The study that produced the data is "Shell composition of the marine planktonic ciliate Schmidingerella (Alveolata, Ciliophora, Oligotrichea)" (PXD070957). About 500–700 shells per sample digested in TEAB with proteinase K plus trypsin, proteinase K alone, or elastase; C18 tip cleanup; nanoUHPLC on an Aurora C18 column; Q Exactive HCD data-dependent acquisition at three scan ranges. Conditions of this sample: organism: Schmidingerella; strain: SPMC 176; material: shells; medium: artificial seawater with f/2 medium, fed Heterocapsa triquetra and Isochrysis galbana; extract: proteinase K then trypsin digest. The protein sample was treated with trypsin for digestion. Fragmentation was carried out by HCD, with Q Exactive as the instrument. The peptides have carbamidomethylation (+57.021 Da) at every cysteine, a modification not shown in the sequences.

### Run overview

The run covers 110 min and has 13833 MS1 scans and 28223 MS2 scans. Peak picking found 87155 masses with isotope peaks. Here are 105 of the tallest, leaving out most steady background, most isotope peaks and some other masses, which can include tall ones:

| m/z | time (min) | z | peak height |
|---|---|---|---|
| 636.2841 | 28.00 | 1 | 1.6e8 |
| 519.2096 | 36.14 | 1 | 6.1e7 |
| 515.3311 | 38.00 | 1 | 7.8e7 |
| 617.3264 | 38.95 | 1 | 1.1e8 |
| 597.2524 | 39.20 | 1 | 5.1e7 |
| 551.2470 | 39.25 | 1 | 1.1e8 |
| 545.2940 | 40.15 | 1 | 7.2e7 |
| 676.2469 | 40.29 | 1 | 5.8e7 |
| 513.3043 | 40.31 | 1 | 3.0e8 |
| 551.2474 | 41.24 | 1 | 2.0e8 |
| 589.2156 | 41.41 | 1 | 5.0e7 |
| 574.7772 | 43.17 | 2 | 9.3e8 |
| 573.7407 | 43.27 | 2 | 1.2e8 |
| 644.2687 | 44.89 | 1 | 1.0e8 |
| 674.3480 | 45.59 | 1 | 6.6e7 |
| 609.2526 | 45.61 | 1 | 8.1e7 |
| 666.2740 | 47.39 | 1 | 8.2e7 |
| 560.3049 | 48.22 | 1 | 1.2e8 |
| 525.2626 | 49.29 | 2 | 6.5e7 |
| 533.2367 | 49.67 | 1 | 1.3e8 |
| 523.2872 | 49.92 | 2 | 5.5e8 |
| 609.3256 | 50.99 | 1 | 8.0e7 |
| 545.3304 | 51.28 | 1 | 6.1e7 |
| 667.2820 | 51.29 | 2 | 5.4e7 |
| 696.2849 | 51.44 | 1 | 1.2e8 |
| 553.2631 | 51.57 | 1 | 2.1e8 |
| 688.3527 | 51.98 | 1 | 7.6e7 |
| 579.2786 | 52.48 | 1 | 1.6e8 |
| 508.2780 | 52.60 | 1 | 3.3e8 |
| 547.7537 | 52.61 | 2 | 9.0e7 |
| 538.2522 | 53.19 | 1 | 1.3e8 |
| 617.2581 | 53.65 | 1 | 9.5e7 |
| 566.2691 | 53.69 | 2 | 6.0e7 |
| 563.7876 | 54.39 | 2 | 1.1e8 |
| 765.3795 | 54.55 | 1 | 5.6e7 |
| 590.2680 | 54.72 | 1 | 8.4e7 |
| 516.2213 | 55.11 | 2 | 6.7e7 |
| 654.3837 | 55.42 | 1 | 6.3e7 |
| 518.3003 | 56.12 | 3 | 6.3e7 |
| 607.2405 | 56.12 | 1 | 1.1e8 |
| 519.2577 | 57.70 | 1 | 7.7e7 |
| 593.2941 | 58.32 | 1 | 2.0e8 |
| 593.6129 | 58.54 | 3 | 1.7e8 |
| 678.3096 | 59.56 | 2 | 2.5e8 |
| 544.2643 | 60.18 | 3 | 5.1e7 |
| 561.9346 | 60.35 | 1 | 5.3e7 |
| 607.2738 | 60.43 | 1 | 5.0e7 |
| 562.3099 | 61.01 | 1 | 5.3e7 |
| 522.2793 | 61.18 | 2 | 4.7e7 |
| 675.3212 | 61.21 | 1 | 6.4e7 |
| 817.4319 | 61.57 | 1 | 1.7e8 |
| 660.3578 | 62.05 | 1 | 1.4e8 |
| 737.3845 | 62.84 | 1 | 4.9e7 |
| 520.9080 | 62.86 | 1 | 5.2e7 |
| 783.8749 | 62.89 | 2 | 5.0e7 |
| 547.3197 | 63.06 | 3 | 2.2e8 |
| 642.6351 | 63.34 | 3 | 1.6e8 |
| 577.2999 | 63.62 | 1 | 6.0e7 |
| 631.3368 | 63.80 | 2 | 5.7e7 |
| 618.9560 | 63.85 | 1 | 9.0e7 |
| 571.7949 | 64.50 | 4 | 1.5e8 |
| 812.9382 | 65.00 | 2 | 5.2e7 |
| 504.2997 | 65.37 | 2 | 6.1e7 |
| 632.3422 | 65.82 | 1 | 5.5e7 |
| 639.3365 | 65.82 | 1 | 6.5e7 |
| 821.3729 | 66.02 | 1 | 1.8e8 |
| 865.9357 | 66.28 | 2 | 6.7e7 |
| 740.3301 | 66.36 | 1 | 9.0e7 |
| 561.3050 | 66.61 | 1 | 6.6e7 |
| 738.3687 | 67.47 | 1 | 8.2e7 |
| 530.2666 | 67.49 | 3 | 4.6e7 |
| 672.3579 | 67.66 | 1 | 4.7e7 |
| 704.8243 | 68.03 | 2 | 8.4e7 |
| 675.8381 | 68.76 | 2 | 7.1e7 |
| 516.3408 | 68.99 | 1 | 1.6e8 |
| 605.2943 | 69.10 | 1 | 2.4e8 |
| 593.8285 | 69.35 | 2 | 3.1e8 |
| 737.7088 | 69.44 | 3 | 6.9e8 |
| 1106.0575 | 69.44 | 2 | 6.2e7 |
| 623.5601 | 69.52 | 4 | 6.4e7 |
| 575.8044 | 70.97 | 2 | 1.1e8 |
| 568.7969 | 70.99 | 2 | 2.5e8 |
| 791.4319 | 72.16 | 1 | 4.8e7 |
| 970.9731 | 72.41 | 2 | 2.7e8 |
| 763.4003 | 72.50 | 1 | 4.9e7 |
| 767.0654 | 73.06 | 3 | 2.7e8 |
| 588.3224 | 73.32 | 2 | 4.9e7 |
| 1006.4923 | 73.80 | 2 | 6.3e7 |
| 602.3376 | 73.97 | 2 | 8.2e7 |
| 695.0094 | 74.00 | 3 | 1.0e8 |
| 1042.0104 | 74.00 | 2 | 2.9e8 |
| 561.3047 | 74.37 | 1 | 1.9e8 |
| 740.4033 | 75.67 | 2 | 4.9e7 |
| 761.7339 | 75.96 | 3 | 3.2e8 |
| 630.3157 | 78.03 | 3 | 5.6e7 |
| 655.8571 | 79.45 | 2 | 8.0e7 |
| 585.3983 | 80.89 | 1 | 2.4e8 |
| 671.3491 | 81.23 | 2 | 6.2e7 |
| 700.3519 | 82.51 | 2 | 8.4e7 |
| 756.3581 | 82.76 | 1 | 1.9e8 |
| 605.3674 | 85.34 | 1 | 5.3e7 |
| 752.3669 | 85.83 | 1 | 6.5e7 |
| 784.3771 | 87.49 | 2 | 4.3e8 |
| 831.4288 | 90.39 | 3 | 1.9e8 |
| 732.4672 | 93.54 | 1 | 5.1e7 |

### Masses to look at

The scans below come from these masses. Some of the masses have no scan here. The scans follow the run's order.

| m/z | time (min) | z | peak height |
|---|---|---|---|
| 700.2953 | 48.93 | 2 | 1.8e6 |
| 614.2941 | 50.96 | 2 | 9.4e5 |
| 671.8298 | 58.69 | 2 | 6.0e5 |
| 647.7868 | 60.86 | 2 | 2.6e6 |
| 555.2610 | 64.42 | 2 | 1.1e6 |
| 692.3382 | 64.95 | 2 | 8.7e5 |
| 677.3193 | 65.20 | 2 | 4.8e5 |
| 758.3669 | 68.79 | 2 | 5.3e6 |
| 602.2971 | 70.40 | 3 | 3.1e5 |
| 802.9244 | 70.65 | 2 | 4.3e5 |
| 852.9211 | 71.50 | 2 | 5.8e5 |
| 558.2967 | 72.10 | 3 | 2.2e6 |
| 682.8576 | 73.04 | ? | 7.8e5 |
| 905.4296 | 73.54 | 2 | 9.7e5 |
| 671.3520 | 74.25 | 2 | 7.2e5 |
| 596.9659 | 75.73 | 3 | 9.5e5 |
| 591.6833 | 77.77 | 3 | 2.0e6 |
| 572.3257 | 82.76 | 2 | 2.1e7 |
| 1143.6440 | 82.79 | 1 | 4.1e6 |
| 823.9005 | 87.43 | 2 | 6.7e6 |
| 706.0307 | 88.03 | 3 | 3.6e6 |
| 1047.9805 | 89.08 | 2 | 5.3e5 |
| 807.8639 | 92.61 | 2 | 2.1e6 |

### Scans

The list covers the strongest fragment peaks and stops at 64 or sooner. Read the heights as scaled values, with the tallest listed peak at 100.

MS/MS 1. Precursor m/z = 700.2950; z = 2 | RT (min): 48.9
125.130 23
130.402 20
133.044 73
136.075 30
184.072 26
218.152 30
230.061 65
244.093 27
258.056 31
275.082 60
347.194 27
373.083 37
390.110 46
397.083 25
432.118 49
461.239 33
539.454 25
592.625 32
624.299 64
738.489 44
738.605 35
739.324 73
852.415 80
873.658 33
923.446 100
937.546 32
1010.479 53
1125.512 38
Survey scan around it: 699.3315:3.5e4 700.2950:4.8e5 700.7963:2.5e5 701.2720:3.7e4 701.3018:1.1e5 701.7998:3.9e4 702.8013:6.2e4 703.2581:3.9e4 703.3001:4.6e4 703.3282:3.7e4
Call: CNDSSLDFNEAK (confidence 99%)
Interpreted peaks: y8 = 923.446, a1 = 133.044, b2 = 275.082, y9 = 1010.479, b3 = 390.110, y10 = 1125.512, b3-NH3 = 373.083, y4 = 461.239, b2-NH3 = 258.056, y2 = 218.152, internal-NE = 244.093, y3 = 347.194

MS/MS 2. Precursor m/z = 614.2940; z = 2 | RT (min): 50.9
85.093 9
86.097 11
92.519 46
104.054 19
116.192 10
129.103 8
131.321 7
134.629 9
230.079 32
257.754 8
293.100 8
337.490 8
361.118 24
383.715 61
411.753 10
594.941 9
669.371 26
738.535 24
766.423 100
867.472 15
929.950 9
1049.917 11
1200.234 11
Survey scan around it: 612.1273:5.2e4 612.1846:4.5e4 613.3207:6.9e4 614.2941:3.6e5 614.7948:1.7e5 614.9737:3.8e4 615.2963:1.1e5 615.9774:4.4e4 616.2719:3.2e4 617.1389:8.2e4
Call: NDMTPPVNPSR (confidence 90%)
Interpreted peaks: y7 = 766.423, y7 2+ = 383.715, b2 = 230.079, y6 = 669.371, b3 = 361.118, imm M = 104.054, y8 = 867.472

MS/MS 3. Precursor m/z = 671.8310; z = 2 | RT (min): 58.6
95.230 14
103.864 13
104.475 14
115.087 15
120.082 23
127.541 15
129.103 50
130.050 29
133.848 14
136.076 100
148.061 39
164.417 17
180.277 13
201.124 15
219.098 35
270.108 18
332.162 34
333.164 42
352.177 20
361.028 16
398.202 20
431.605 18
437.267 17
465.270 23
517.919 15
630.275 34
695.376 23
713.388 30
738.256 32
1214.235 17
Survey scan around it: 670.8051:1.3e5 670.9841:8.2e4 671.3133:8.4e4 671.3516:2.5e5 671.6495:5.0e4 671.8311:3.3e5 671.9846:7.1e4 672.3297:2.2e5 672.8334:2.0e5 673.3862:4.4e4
Call: TGPAATTLPDGAAAE (confidence 90%)
Interpreted peaks: y1 = 148.061, y2 = 219.098, y7 = 630.275, b8 = 713.388, y1-H2O = 130.050, b8-H2O = 695.376, b5 = 398.202, internal-PDG = 270.108

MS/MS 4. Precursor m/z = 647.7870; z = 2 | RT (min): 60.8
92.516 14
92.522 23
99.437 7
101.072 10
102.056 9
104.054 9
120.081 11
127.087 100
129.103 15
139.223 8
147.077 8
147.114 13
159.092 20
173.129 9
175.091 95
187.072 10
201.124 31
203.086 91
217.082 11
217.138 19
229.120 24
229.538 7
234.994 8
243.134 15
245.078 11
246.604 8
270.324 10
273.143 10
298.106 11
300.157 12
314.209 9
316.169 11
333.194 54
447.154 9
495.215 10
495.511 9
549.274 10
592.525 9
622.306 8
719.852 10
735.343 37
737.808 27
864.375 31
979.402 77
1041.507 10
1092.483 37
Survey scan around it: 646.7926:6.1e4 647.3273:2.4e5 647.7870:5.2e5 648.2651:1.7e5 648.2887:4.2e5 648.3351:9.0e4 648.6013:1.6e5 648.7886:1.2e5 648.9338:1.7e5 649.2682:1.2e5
Call: AMIDEGETDWK (confidence 99%)
Interpreted peaks: a2 = 175.091, b2 = 203.086, y8 = 979.402, y2 = 333.194, y9 = 1092.483, y6 = 735.343, y7 = 864.375, internal-ID-CO = 201.124, internal-ID = 229.120, imm W = 159.092, y1-H2O = 129.103, y1 = 147.114, internal-DE = 245.078, b3 = 316.169, internal-TD = 217.082, y4 = 549.274, internal-EG = 187.072, imm E = 102.056, imm M = 104.054

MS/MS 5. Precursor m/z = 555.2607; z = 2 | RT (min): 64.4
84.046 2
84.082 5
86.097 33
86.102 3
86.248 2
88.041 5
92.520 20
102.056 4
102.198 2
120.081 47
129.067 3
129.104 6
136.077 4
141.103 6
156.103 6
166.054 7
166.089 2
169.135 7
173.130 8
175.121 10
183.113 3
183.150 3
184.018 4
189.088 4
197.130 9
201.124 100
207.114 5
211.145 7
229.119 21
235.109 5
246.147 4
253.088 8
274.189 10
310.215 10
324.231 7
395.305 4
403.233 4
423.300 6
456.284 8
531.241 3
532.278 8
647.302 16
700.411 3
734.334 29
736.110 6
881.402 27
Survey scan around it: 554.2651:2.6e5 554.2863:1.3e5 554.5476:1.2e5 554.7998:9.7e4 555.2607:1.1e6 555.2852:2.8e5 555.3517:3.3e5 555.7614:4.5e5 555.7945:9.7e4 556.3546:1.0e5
Call: DIFSDEEVR (confidence 99%)
Interpreted peaks: a2 = 201.124, imm F = 120.081, imm L/I = 86.097, y6 = 734.334, y7 = 881.402, b2 = 229.119, y5 = 647.302, y2 = 274.189, y1 = 175.121, y4 = 532.278, internal-FS = 235.109, internal-FS-CO = 207.114, a1 = 88.041, y3 = 403.233, imm E = 102.056, imm E-H2O = 84.046

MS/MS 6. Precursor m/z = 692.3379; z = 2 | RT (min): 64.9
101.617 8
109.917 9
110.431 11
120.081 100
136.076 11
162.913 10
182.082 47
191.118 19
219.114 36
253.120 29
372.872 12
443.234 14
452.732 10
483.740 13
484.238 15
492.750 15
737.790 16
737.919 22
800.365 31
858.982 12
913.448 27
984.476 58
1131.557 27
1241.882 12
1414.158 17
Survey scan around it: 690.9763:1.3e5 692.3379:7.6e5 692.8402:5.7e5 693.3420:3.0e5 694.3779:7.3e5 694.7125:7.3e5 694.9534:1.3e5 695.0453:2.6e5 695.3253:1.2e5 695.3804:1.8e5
Call: SNAQRQDIAFAY (confidence 85%); alternatively something unlisted (confidence 15%)
Interpreted peaks: imm F = 120.081, b9 = 984.476, y1 = 182.082, internal-AF = 219.114, b7 = 800.365, y2 = 253.120, b8 = 913.448, b10 = 1131.557, internal-AF-CO = 191.118, b9-NH3 2+ = 484.238, b9 2+ = 492.750, b9-H2O 2+ = 483.740, imm Y = 136.076

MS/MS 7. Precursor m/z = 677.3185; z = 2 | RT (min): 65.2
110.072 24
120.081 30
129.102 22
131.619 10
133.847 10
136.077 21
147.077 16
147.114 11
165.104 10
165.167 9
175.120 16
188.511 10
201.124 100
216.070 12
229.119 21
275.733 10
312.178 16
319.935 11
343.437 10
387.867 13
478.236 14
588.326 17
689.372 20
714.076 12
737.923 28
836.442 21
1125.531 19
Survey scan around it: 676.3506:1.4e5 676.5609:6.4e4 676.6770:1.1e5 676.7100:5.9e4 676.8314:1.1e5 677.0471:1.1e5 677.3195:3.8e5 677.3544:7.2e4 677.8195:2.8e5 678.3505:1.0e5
Call: DIECFTYLHR (confidence 99%)
Interpreted peaks: a2 = 201.124, imm F = 120.081, imm H = 110.072, b2 = 229.119, imm Y = 136.077, y6 = 836.442, y5 = 689.372, y8 = 1125.531, y4 = 588.326, y1 = 175.120, y2 = 312.178

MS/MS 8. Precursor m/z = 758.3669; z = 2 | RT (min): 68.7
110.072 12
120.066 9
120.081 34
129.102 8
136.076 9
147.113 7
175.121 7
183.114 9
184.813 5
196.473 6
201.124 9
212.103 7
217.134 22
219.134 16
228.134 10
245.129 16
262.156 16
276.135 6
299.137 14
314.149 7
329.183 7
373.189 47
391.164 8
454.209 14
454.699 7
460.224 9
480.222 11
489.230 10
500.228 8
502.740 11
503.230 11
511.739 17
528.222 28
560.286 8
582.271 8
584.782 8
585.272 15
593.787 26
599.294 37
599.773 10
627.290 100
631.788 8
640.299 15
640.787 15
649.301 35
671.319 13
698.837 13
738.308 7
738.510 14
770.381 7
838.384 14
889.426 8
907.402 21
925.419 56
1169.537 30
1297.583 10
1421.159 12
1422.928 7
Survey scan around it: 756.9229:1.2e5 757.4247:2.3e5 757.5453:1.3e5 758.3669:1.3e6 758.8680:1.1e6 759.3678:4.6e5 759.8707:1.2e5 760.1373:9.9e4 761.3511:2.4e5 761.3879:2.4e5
Call: FGGEHVPNSPFQVT (confidence 99%)
Interpreted peaks: b6 = 627.290, b9 = 925.419, internal-PFQ = 373.189, a6 = 599.294, b12 2+ = 649.301, imm F = 120.081, b11 = 1169.537, b5 = 528.222, internal-PF-CO = 217.134, b9-H2O = 907.402, b10 2+ = 511.739, y2 = 219.134, internal-PF = 245.129, b12-NH3 2+ = 640.787, b11 2+ = 585.272, b12-H2O 2+ = 640.299, b8 = 838.384, internal-PNS = 299.137, b9-H2O 2+ = 454.209, b13 2+ = 698.837, internal-PNSPFQ = 671.319, imm H = 110.072, b10-H2O 2+ = 502.740, b10-NH3 2+ = 503.230, internal-QV = 228.134, b12 = 1297.583, y1 = 120.066, y2-H2O = 201.124, a5 = 500.228, b4 = 391.164, b9-NH3 2+ = 454.699, internal-PN = 212.103, y3-H2O = 329.183, internal-FQ = 276.135

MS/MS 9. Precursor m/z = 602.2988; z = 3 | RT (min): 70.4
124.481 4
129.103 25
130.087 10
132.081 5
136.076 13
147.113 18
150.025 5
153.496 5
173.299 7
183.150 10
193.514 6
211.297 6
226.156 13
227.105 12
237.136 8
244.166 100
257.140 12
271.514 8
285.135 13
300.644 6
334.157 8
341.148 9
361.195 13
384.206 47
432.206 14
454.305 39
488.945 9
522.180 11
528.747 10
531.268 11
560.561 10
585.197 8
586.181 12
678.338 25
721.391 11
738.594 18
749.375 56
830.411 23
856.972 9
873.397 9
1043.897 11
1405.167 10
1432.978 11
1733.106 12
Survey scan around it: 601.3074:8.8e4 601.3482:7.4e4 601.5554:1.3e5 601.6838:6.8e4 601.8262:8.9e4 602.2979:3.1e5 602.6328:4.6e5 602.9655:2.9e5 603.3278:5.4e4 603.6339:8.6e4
Call: FVHFFAPENM[+15.9949]DPIPK (confidence 98%)
Interpreted peaks: y2 = 244.166, b6 = 749.375, b3 = 384.206, y4 = 454.305, b5 = 678.338, y1-H2O = 129.103, y7 = 830.411, y1 = 147.113, internal-HFF = 432.206, internal-HF = 285.135, y2-H2O = 226.156, internal-PE = 227.105, internal-HF-CO = 257.140, b4 = 531.268, y9 2+ = 528.747, y1-NH3 = 130.087, internal-PEN = 341.148, internal-VH = 237.136

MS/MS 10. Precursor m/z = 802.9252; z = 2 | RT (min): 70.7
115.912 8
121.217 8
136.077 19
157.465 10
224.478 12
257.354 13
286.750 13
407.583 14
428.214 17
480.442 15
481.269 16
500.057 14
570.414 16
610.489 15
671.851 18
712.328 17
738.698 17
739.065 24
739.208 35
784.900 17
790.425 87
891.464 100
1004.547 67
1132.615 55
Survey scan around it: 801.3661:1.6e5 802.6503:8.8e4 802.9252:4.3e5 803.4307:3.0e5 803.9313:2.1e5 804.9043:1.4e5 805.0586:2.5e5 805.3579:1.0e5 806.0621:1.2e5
Call: TSNGLQITPFGQSVR (confidence 90%)
Interpreted peaks: y8 = 891.464, y7 = 790.425, y9 = 1004.547, y10 = 1132.615

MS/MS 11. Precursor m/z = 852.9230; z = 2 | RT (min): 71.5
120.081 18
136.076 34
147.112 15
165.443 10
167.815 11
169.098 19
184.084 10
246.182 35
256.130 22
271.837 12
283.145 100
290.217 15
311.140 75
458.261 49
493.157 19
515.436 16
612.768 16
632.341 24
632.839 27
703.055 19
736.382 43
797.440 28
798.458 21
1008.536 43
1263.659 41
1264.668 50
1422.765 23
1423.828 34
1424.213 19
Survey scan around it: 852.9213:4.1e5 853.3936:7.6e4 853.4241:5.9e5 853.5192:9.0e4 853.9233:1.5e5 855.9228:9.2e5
Call: YFMPASPNPELPDVK (confidence 99%)
Interpreted peaks: a2 = 283.145, b2 = 311.140, y12 M+1 = 1264.668, y4 = 458.261, y9 = 1008.536, y12 = 1263.659, y2 = 246.182, imm Y = 136.076, y7 = 797.440, internal-PAS = 256.130, internal-PA = 169.098, imm F = 120.081, y1 = 147.112

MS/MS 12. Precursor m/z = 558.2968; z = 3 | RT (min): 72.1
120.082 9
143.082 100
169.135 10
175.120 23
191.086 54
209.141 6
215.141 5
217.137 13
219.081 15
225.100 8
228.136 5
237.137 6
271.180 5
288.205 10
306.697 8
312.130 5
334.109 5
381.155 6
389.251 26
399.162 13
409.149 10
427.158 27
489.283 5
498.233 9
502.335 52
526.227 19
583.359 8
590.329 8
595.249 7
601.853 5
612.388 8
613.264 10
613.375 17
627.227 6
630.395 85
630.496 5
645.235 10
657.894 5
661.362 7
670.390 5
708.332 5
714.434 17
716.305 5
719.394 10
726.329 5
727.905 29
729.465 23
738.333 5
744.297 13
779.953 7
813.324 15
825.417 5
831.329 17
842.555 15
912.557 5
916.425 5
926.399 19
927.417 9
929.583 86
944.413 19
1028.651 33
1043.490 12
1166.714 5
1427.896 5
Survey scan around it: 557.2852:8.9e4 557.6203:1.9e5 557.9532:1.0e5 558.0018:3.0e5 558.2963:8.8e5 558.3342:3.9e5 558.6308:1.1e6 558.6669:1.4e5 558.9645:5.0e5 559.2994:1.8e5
Call: SMDSSHVSLVQLTLR (confidence 99%)
Interpreted peaks: y8 = 929.583, y5 = 630.395, a2 = 191.086, y4 = 502.335, y9 = 1028.651, y13 2+ = 727.905, internal-DSSH = 427.158, y3 = 389.251, y1 = 175.120, y6 = 729.465, b9-H2O = 926.399, b9 = 944.413, y5-NH3 = 613.375, b8 = 831.329, b2 = 219.081, b8-H2O = 813.324, y7 = 842.555, b7 = 744.297, b10 = 1043.490, b6 = 645.235, y13-NH3 2+ = 719.394, y2 = 288.205, y5-H2O 2+ = 306.697, y5-H2O = 612.388, y10 2+ = 583.359, internal-SH = 225.100, b6-H2O = 627.227, internal-HV = 237.137, internal-HV-CO = 209.141, internal-LT = 215.141, y8-NH3 = 912.557, internal-SSH = 312.130, internal-VQ = 228.136, y2-NH3 = 271.180, a9 = 916.425, y12 2+ = 670.390, b3 = 334.109, a7 = 716.305

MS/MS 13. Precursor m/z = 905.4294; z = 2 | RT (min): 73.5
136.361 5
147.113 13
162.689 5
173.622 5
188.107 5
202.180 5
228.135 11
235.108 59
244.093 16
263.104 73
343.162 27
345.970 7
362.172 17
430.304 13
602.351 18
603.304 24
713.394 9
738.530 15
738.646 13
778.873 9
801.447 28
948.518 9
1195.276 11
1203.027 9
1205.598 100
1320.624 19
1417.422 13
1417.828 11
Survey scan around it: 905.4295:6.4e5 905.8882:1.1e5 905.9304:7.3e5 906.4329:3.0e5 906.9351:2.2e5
Call: DFVQDPCFAQGDGLIK (confidence 99%)
Interpreted peaks: y11 = 1205.598, b2 = 263.104, a2 = 235.108, y8 = 801.447, internal-VQD = 343.162, y11 2+ = 603.304, y12 = 1320.624, y6 = 602.351, b3 = 362.172, internal-QD = 244.093, y1 = 147.113, y4 = 430.304, internal-VQ = 228.135, y9 = 948.518

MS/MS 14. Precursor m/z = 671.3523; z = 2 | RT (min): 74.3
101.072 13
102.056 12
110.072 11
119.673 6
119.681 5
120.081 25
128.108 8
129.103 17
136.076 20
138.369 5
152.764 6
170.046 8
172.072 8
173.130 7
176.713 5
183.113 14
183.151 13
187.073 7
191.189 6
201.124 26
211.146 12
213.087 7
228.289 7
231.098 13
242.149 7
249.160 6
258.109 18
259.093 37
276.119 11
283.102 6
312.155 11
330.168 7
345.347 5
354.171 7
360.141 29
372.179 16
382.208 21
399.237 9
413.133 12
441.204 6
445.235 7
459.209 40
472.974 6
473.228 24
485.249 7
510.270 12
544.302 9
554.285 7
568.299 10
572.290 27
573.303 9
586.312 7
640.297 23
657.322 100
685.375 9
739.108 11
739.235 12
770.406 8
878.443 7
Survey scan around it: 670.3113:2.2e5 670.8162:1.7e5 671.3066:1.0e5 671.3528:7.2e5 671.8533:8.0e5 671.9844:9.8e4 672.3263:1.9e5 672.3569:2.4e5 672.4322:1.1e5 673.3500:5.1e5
Call: VTEEIIPLGNQE (confidence 99%)
Interpreted peaks: y6 = 657.322, b4 = 459.209, y2-NH3 = 259.093, internal-TEE = 360.141, b5 = 572.290, b2 = 201.124, internal-TEEI = 473.228, y6-NH3 = 640.297, internal-PLGN = 382.208, y2-H2O = 258.109, internal-EEI = 372.179, b2-H2O = 183.113, internal-IP-CO = 183.151, internal-TE = 231.098, imm Q = 101.072, internal-IP = 211.146, imm E = 102.056, internal-PLGNQ = 510.270, b3-H2O = 312.155, y2 = 276.119, a5 = 544.302, b6 = 685.375, internal-GN = 172.072, y7 = 770.406, a2 = 173.130, b3 = 330.168, b5-H2O = 554.285, internal-TE-H2O = 213.087, b4-H2O = 441.204

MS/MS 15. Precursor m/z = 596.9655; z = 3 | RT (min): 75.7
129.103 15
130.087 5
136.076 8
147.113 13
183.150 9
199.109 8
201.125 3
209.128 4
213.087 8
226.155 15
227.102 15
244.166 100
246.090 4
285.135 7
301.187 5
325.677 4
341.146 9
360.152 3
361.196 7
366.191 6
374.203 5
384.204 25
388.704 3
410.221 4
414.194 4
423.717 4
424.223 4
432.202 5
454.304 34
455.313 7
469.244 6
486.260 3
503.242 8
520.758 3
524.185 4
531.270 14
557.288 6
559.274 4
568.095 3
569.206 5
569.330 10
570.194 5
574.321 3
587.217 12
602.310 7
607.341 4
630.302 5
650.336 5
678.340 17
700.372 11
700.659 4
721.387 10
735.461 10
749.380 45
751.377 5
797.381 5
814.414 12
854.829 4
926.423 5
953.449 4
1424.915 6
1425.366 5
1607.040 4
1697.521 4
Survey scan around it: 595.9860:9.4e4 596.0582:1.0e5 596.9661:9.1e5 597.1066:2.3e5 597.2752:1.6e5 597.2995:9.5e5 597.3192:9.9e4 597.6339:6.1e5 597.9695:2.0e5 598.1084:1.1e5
Compared with scan 9, this peptide measures about 16.00 Da lighter. Shared peaks include that scan's b3, b4, b5, b6, y1, y2 and y4. Moved by the same mass, divided by the ion's charge: scan 9's y7 to 814.414, y9 2+ to 520.758.
Call: FVHFFAPENMDPIPK (confidence 99%)
Interpreted peaks: y2 = 244.166, b6 = 749.380, y4 = 454.304, b3 = 384.204, b5 = 678.340, y1-H2O = 129.103, y2-H2O = 226.155, internal-PE = 227.102, b4 = 531.270, y1 = 147.113, internal-PENMD = 587.217, y7 = 814.414, y6 = 700.372, a6 = 721.387, y5 = 569.330, internal-PEN = 341.146, internal-HFFA = 503.242, internal-PE-CO = 199.109, internal-DP = 213.087, internal-HF = 285.135, b3-H2O = 366.191, y7-NH3 = 797.381, y1-NH3 = 130.087, y8-NH3 = 926.423, internal-HFF = 432.202, internal-NM = 246.090, b7 2+ M+1 = 424.223, b7 2+ = 423.717, y9 2+ = 520.758

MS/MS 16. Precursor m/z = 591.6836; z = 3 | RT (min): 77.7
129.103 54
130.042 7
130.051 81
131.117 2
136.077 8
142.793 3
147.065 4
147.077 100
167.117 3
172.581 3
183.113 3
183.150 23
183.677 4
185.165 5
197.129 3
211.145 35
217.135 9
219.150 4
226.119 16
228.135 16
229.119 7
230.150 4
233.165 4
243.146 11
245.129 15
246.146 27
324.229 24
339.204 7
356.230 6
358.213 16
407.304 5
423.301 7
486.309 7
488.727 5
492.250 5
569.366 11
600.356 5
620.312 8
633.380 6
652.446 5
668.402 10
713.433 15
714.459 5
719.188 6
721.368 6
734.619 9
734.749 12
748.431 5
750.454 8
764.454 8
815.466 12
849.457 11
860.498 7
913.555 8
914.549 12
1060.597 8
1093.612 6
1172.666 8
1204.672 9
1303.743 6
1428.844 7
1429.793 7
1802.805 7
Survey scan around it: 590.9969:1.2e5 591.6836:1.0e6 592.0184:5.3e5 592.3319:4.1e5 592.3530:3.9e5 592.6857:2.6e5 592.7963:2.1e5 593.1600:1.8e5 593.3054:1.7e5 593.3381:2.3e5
Call: LNKPFLFDTKPLIVQ (confidence 99%)
Interpreted peaks: y1 = 147.077, y1-NH3 = 130.051, internal-PL = 211.145, y2 = 246.146, internal-PLI = 324.229, internal-PL-CO = 183.150, internal-PFL = 358.213, b2 = 228.135, b6 = 713.433, internal-PF = 245.129, y5 = 569.366, internal-NK = 243.146, b10 = 1204.672, internal-PF-CO = 217.135, internal-PFLFD = 620.312, y9 = 1060.597, b13 2+ = 764.454, internal-PLIV = 423.301, internal-KPFL = 486.309, y2-NH3 = 229.119, b7 = 860.498, b3-NH3 = 339.204, y11-NH3 = 1303.743, b3 = 356.230, b5 = 600.356, internal-FDTK = 492.250, internal-TK = 230.150

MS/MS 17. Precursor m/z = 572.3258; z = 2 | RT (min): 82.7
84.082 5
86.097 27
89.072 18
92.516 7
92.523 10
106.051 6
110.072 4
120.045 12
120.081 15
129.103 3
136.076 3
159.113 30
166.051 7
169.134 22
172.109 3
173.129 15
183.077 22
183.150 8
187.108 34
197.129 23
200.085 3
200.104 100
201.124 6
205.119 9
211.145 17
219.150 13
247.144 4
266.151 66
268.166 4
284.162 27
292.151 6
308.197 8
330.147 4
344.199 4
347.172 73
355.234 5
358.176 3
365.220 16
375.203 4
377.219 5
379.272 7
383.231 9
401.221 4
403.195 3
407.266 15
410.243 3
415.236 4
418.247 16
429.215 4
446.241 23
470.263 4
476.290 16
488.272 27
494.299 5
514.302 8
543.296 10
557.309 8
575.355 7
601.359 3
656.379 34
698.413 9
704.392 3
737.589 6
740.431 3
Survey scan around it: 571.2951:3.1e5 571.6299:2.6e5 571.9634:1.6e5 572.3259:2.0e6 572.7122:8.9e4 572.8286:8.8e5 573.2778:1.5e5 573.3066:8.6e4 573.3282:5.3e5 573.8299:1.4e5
Call: AQFVPLPVSVS (confidence 99%)
Interpreted peaks: b2 = 200.104, b3 = 347.172, internal-PVS-H2O = 266.151, y2-H2O = 187.108, b6 = 656.379, internal-PVS = 284.162, y5 = 488.272, imm L/I = 86.097, b4 = 446.241, internal-VP = 197.129, b2-NH3 = 183.077, internal-VP-CO = 169.134, internal-PL = 211.145, a4 = 418.247, imm F = 120.081, internal-VPLP = 407.266, internal-FV-CO = 219.150, b5 = 543.296, y2 = 205.119, y7 = 698.413, internal-PVSV = 383.231, internal-PLP = 308.197, internal-PL-CO = 183.150, y3 = 292.151, y1 = 106.051, internal-PLPVS = 494.299, b4-NH3 = 429.215, internal-FVP = 344.199, internal-FV = 247.144, internal-QFV = 375.203, b3-NH3 = 330.147, y5-H2O = 470.263, y6 = 601.359, a2 = 172.109

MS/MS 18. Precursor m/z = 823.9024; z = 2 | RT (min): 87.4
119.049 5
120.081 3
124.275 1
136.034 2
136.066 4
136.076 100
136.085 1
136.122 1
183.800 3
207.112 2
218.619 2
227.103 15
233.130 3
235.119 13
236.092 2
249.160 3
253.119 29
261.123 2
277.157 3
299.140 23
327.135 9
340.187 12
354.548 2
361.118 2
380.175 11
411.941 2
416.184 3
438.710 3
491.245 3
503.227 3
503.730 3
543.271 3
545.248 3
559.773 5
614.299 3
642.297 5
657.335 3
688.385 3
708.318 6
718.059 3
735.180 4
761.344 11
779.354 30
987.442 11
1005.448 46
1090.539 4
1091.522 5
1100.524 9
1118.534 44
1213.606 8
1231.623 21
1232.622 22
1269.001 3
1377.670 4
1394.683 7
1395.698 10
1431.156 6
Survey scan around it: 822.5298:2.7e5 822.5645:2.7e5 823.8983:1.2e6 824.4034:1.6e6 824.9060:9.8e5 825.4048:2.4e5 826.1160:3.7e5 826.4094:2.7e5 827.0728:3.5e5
Call: HPYFYAPELLYYA (confidence 99%)
Interpreted peaks: imm Y = 136.076, b8 = 1005.448, b9 = 1118.534, b6 = 779.354, y2 = 253.119, internal-YY-CO = 299.140, b10 M+1 = 1232.622, b10 = 1231.623, internal-PE = 227.103, b2 = 235.119, internal-PEL = 340.187, b6-H2O = 761.344, b3-H2O = 380.175, b8-H2O = 987.442, b11 M+1 = 1395.698, b9-H2O = 1100.524, internal-YY = 327.135, b10-H2O = 1213.606, b11 = 1394.683, b5 = 708.318, b9 2+ = 559.773, internal-PYFYA = 642.297, a9 = 1090.539, b7 2+ = 438.710, b8 2+ M+1 = 503.730, internal-LY = 277.157, b4 = 545.248, b8 2+ = 503.227, internal-PY-CO = 233.130, internal-LY-CO = 249.160, y3 = 416.184, imm F = 120.081, internal-PY = 261.123

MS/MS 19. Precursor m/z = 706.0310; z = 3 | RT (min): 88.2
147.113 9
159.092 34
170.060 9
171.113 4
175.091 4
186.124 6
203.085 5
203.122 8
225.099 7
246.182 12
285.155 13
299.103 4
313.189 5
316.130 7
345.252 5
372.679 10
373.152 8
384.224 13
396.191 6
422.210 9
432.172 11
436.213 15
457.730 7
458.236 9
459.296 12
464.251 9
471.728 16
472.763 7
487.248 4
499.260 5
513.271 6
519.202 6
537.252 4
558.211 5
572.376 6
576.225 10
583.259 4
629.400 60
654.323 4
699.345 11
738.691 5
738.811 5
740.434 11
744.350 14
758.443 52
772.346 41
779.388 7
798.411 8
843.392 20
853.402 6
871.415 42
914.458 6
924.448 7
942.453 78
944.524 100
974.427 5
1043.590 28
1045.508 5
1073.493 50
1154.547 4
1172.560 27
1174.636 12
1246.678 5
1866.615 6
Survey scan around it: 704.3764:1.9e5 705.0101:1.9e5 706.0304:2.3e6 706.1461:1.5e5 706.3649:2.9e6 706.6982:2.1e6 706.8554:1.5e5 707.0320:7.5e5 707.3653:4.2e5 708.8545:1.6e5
Call: YMHSGPVVAMVWEGLNVVK (confidence 99%)
Interpreted peaks: y8 = 944.524, b9 = 942.453, y6 = 629.400, y7 = 758.443, b10 = 1073.493, b8 = 871.415, b7 = 772.346, imm W = 159.092, y9 = 1043.590, b11 = 1172.560, b9 2+ = 471.728, b8 2+ = 436.213, b13 2+ = 744.350, internal-GLN = 285.155, internal-GLNV = 384.224, y2 = 246.182, y4 = 459.296, y10 = 1174.636, b3 = 432.172, y7-H2O = 740.434, b5 = 576.225, y8-NH3 2+ = 464.251, y1 = 147.113, internal-WEG = 373.152, y8 2+ = 472.763, internal-HS = 225.099, b9-H2O = 924.448, internal-WE = 316.130, a9 = 914.458, y5 = 572.376, b8-H2O = 853.402, b4 = 519.202, y3 = 345.252, internal-AM = 203.085, b5-H2O = 558.211, internal-NVV = 313.189, b11-H2O = 1154.547, internal-VA = 171.113, b10 2+ = 537.252, internal-AM-CO = 175.091

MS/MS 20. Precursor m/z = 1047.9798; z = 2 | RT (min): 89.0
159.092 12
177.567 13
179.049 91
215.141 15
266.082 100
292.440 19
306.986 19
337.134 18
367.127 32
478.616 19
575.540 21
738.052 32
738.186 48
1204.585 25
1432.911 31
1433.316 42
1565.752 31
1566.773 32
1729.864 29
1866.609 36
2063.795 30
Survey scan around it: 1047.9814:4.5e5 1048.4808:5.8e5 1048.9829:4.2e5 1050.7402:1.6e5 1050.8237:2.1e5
Call: EIGLWFHPEELVDYTSC (confidence 85%); alternatively something unlisted (confidence 15%)
Interpreted peaks: y2 = 266.082, y1 = 179.049, y3 = 367.127, b13 = 1565.752, a2 = 215.141, imm W = 159.092

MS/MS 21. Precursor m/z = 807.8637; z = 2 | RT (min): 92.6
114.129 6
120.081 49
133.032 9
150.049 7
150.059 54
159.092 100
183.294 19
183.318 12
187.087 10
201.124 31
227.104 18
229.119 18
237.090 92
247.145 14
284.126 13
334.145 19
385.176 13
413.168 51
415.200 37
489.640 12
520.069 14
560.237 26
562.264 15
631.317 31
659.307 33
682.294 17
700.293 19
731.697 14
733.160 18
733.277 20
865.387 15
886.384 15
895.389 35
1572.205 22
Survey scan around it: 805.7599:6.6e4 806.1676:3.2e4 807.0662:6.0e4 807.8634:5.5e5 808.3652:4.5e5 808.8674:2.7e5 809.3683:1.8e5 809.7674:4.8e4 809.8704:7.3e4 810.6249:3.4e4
Call: DIWFGTPEGEFVSM (confidence 90%)
Interpreted peaks: imm W = 159.092, y2 = 237.090, y1 = 150.059, internal-PEGE = 413.168, imm F = 120.081, b3 = 415.200, y8 = 895.389, internal-PEGEFV = 659.307, a2 = 201.124, internal-PEGEF = 560.237, b2 = 229.119, internal-PE = 227.104, b4 = 562.264, internal-FV = 247.145, internal-GTPE = 385.176, internal-PEG = 284.126

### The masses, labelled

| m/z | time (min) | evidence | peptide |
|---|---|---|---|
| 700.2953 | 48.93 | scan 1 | CNDSSLDFNEAK |
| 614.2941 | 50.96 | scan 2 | NDMTPPVNPSR |
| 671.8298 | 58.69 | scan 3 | TGPAATTLPDGAAAE |
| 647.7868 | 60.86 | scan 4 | AMIDEGETDWK |
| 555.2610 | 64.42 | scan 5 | DIFSDEEVR |
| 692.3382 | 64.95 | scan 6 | SNAQRQDIAFAY |
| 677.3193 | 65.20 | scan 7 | DIECFTYLHR |
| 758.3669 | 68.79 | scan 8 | FGGEHVPNSPFQVT |
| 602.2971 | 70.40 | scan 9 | FVHFFAPENM[+15.9949]DPIPK |
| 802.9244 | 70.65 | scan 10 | TSNGLQITPFGQSVR |
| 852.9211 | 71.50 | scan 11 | YFMPASPNPELPDVK |
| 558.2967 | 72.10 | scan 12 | SMDSSHVSLVQLTLR |
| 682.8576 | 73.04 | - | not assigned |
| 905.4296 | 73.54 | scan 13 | DFVQDPCFAQGDGLIK |
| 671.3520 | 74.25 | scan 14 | VTEEIIPLGNQE |
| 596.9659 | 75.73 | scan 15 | FVHFFAPENMDPIPK |
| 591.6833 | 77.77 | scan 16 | LNKPFLFDTKPLIVQ |
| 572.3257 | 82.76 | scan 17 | AQFVPLPVSVS |
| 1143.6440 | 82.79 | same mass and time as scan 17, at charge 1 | AQFVPLPVSVS |
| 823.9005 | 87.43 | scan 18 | HPYFYAPELLYYA |
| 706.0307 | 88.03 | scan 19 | YMHSGPVVAMVWEGLNVVK |
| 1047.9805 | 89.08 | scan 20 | EIGLWFHPEELVDYTSC |
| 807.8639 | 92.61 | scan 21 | DIWFGTPEGEFVSM |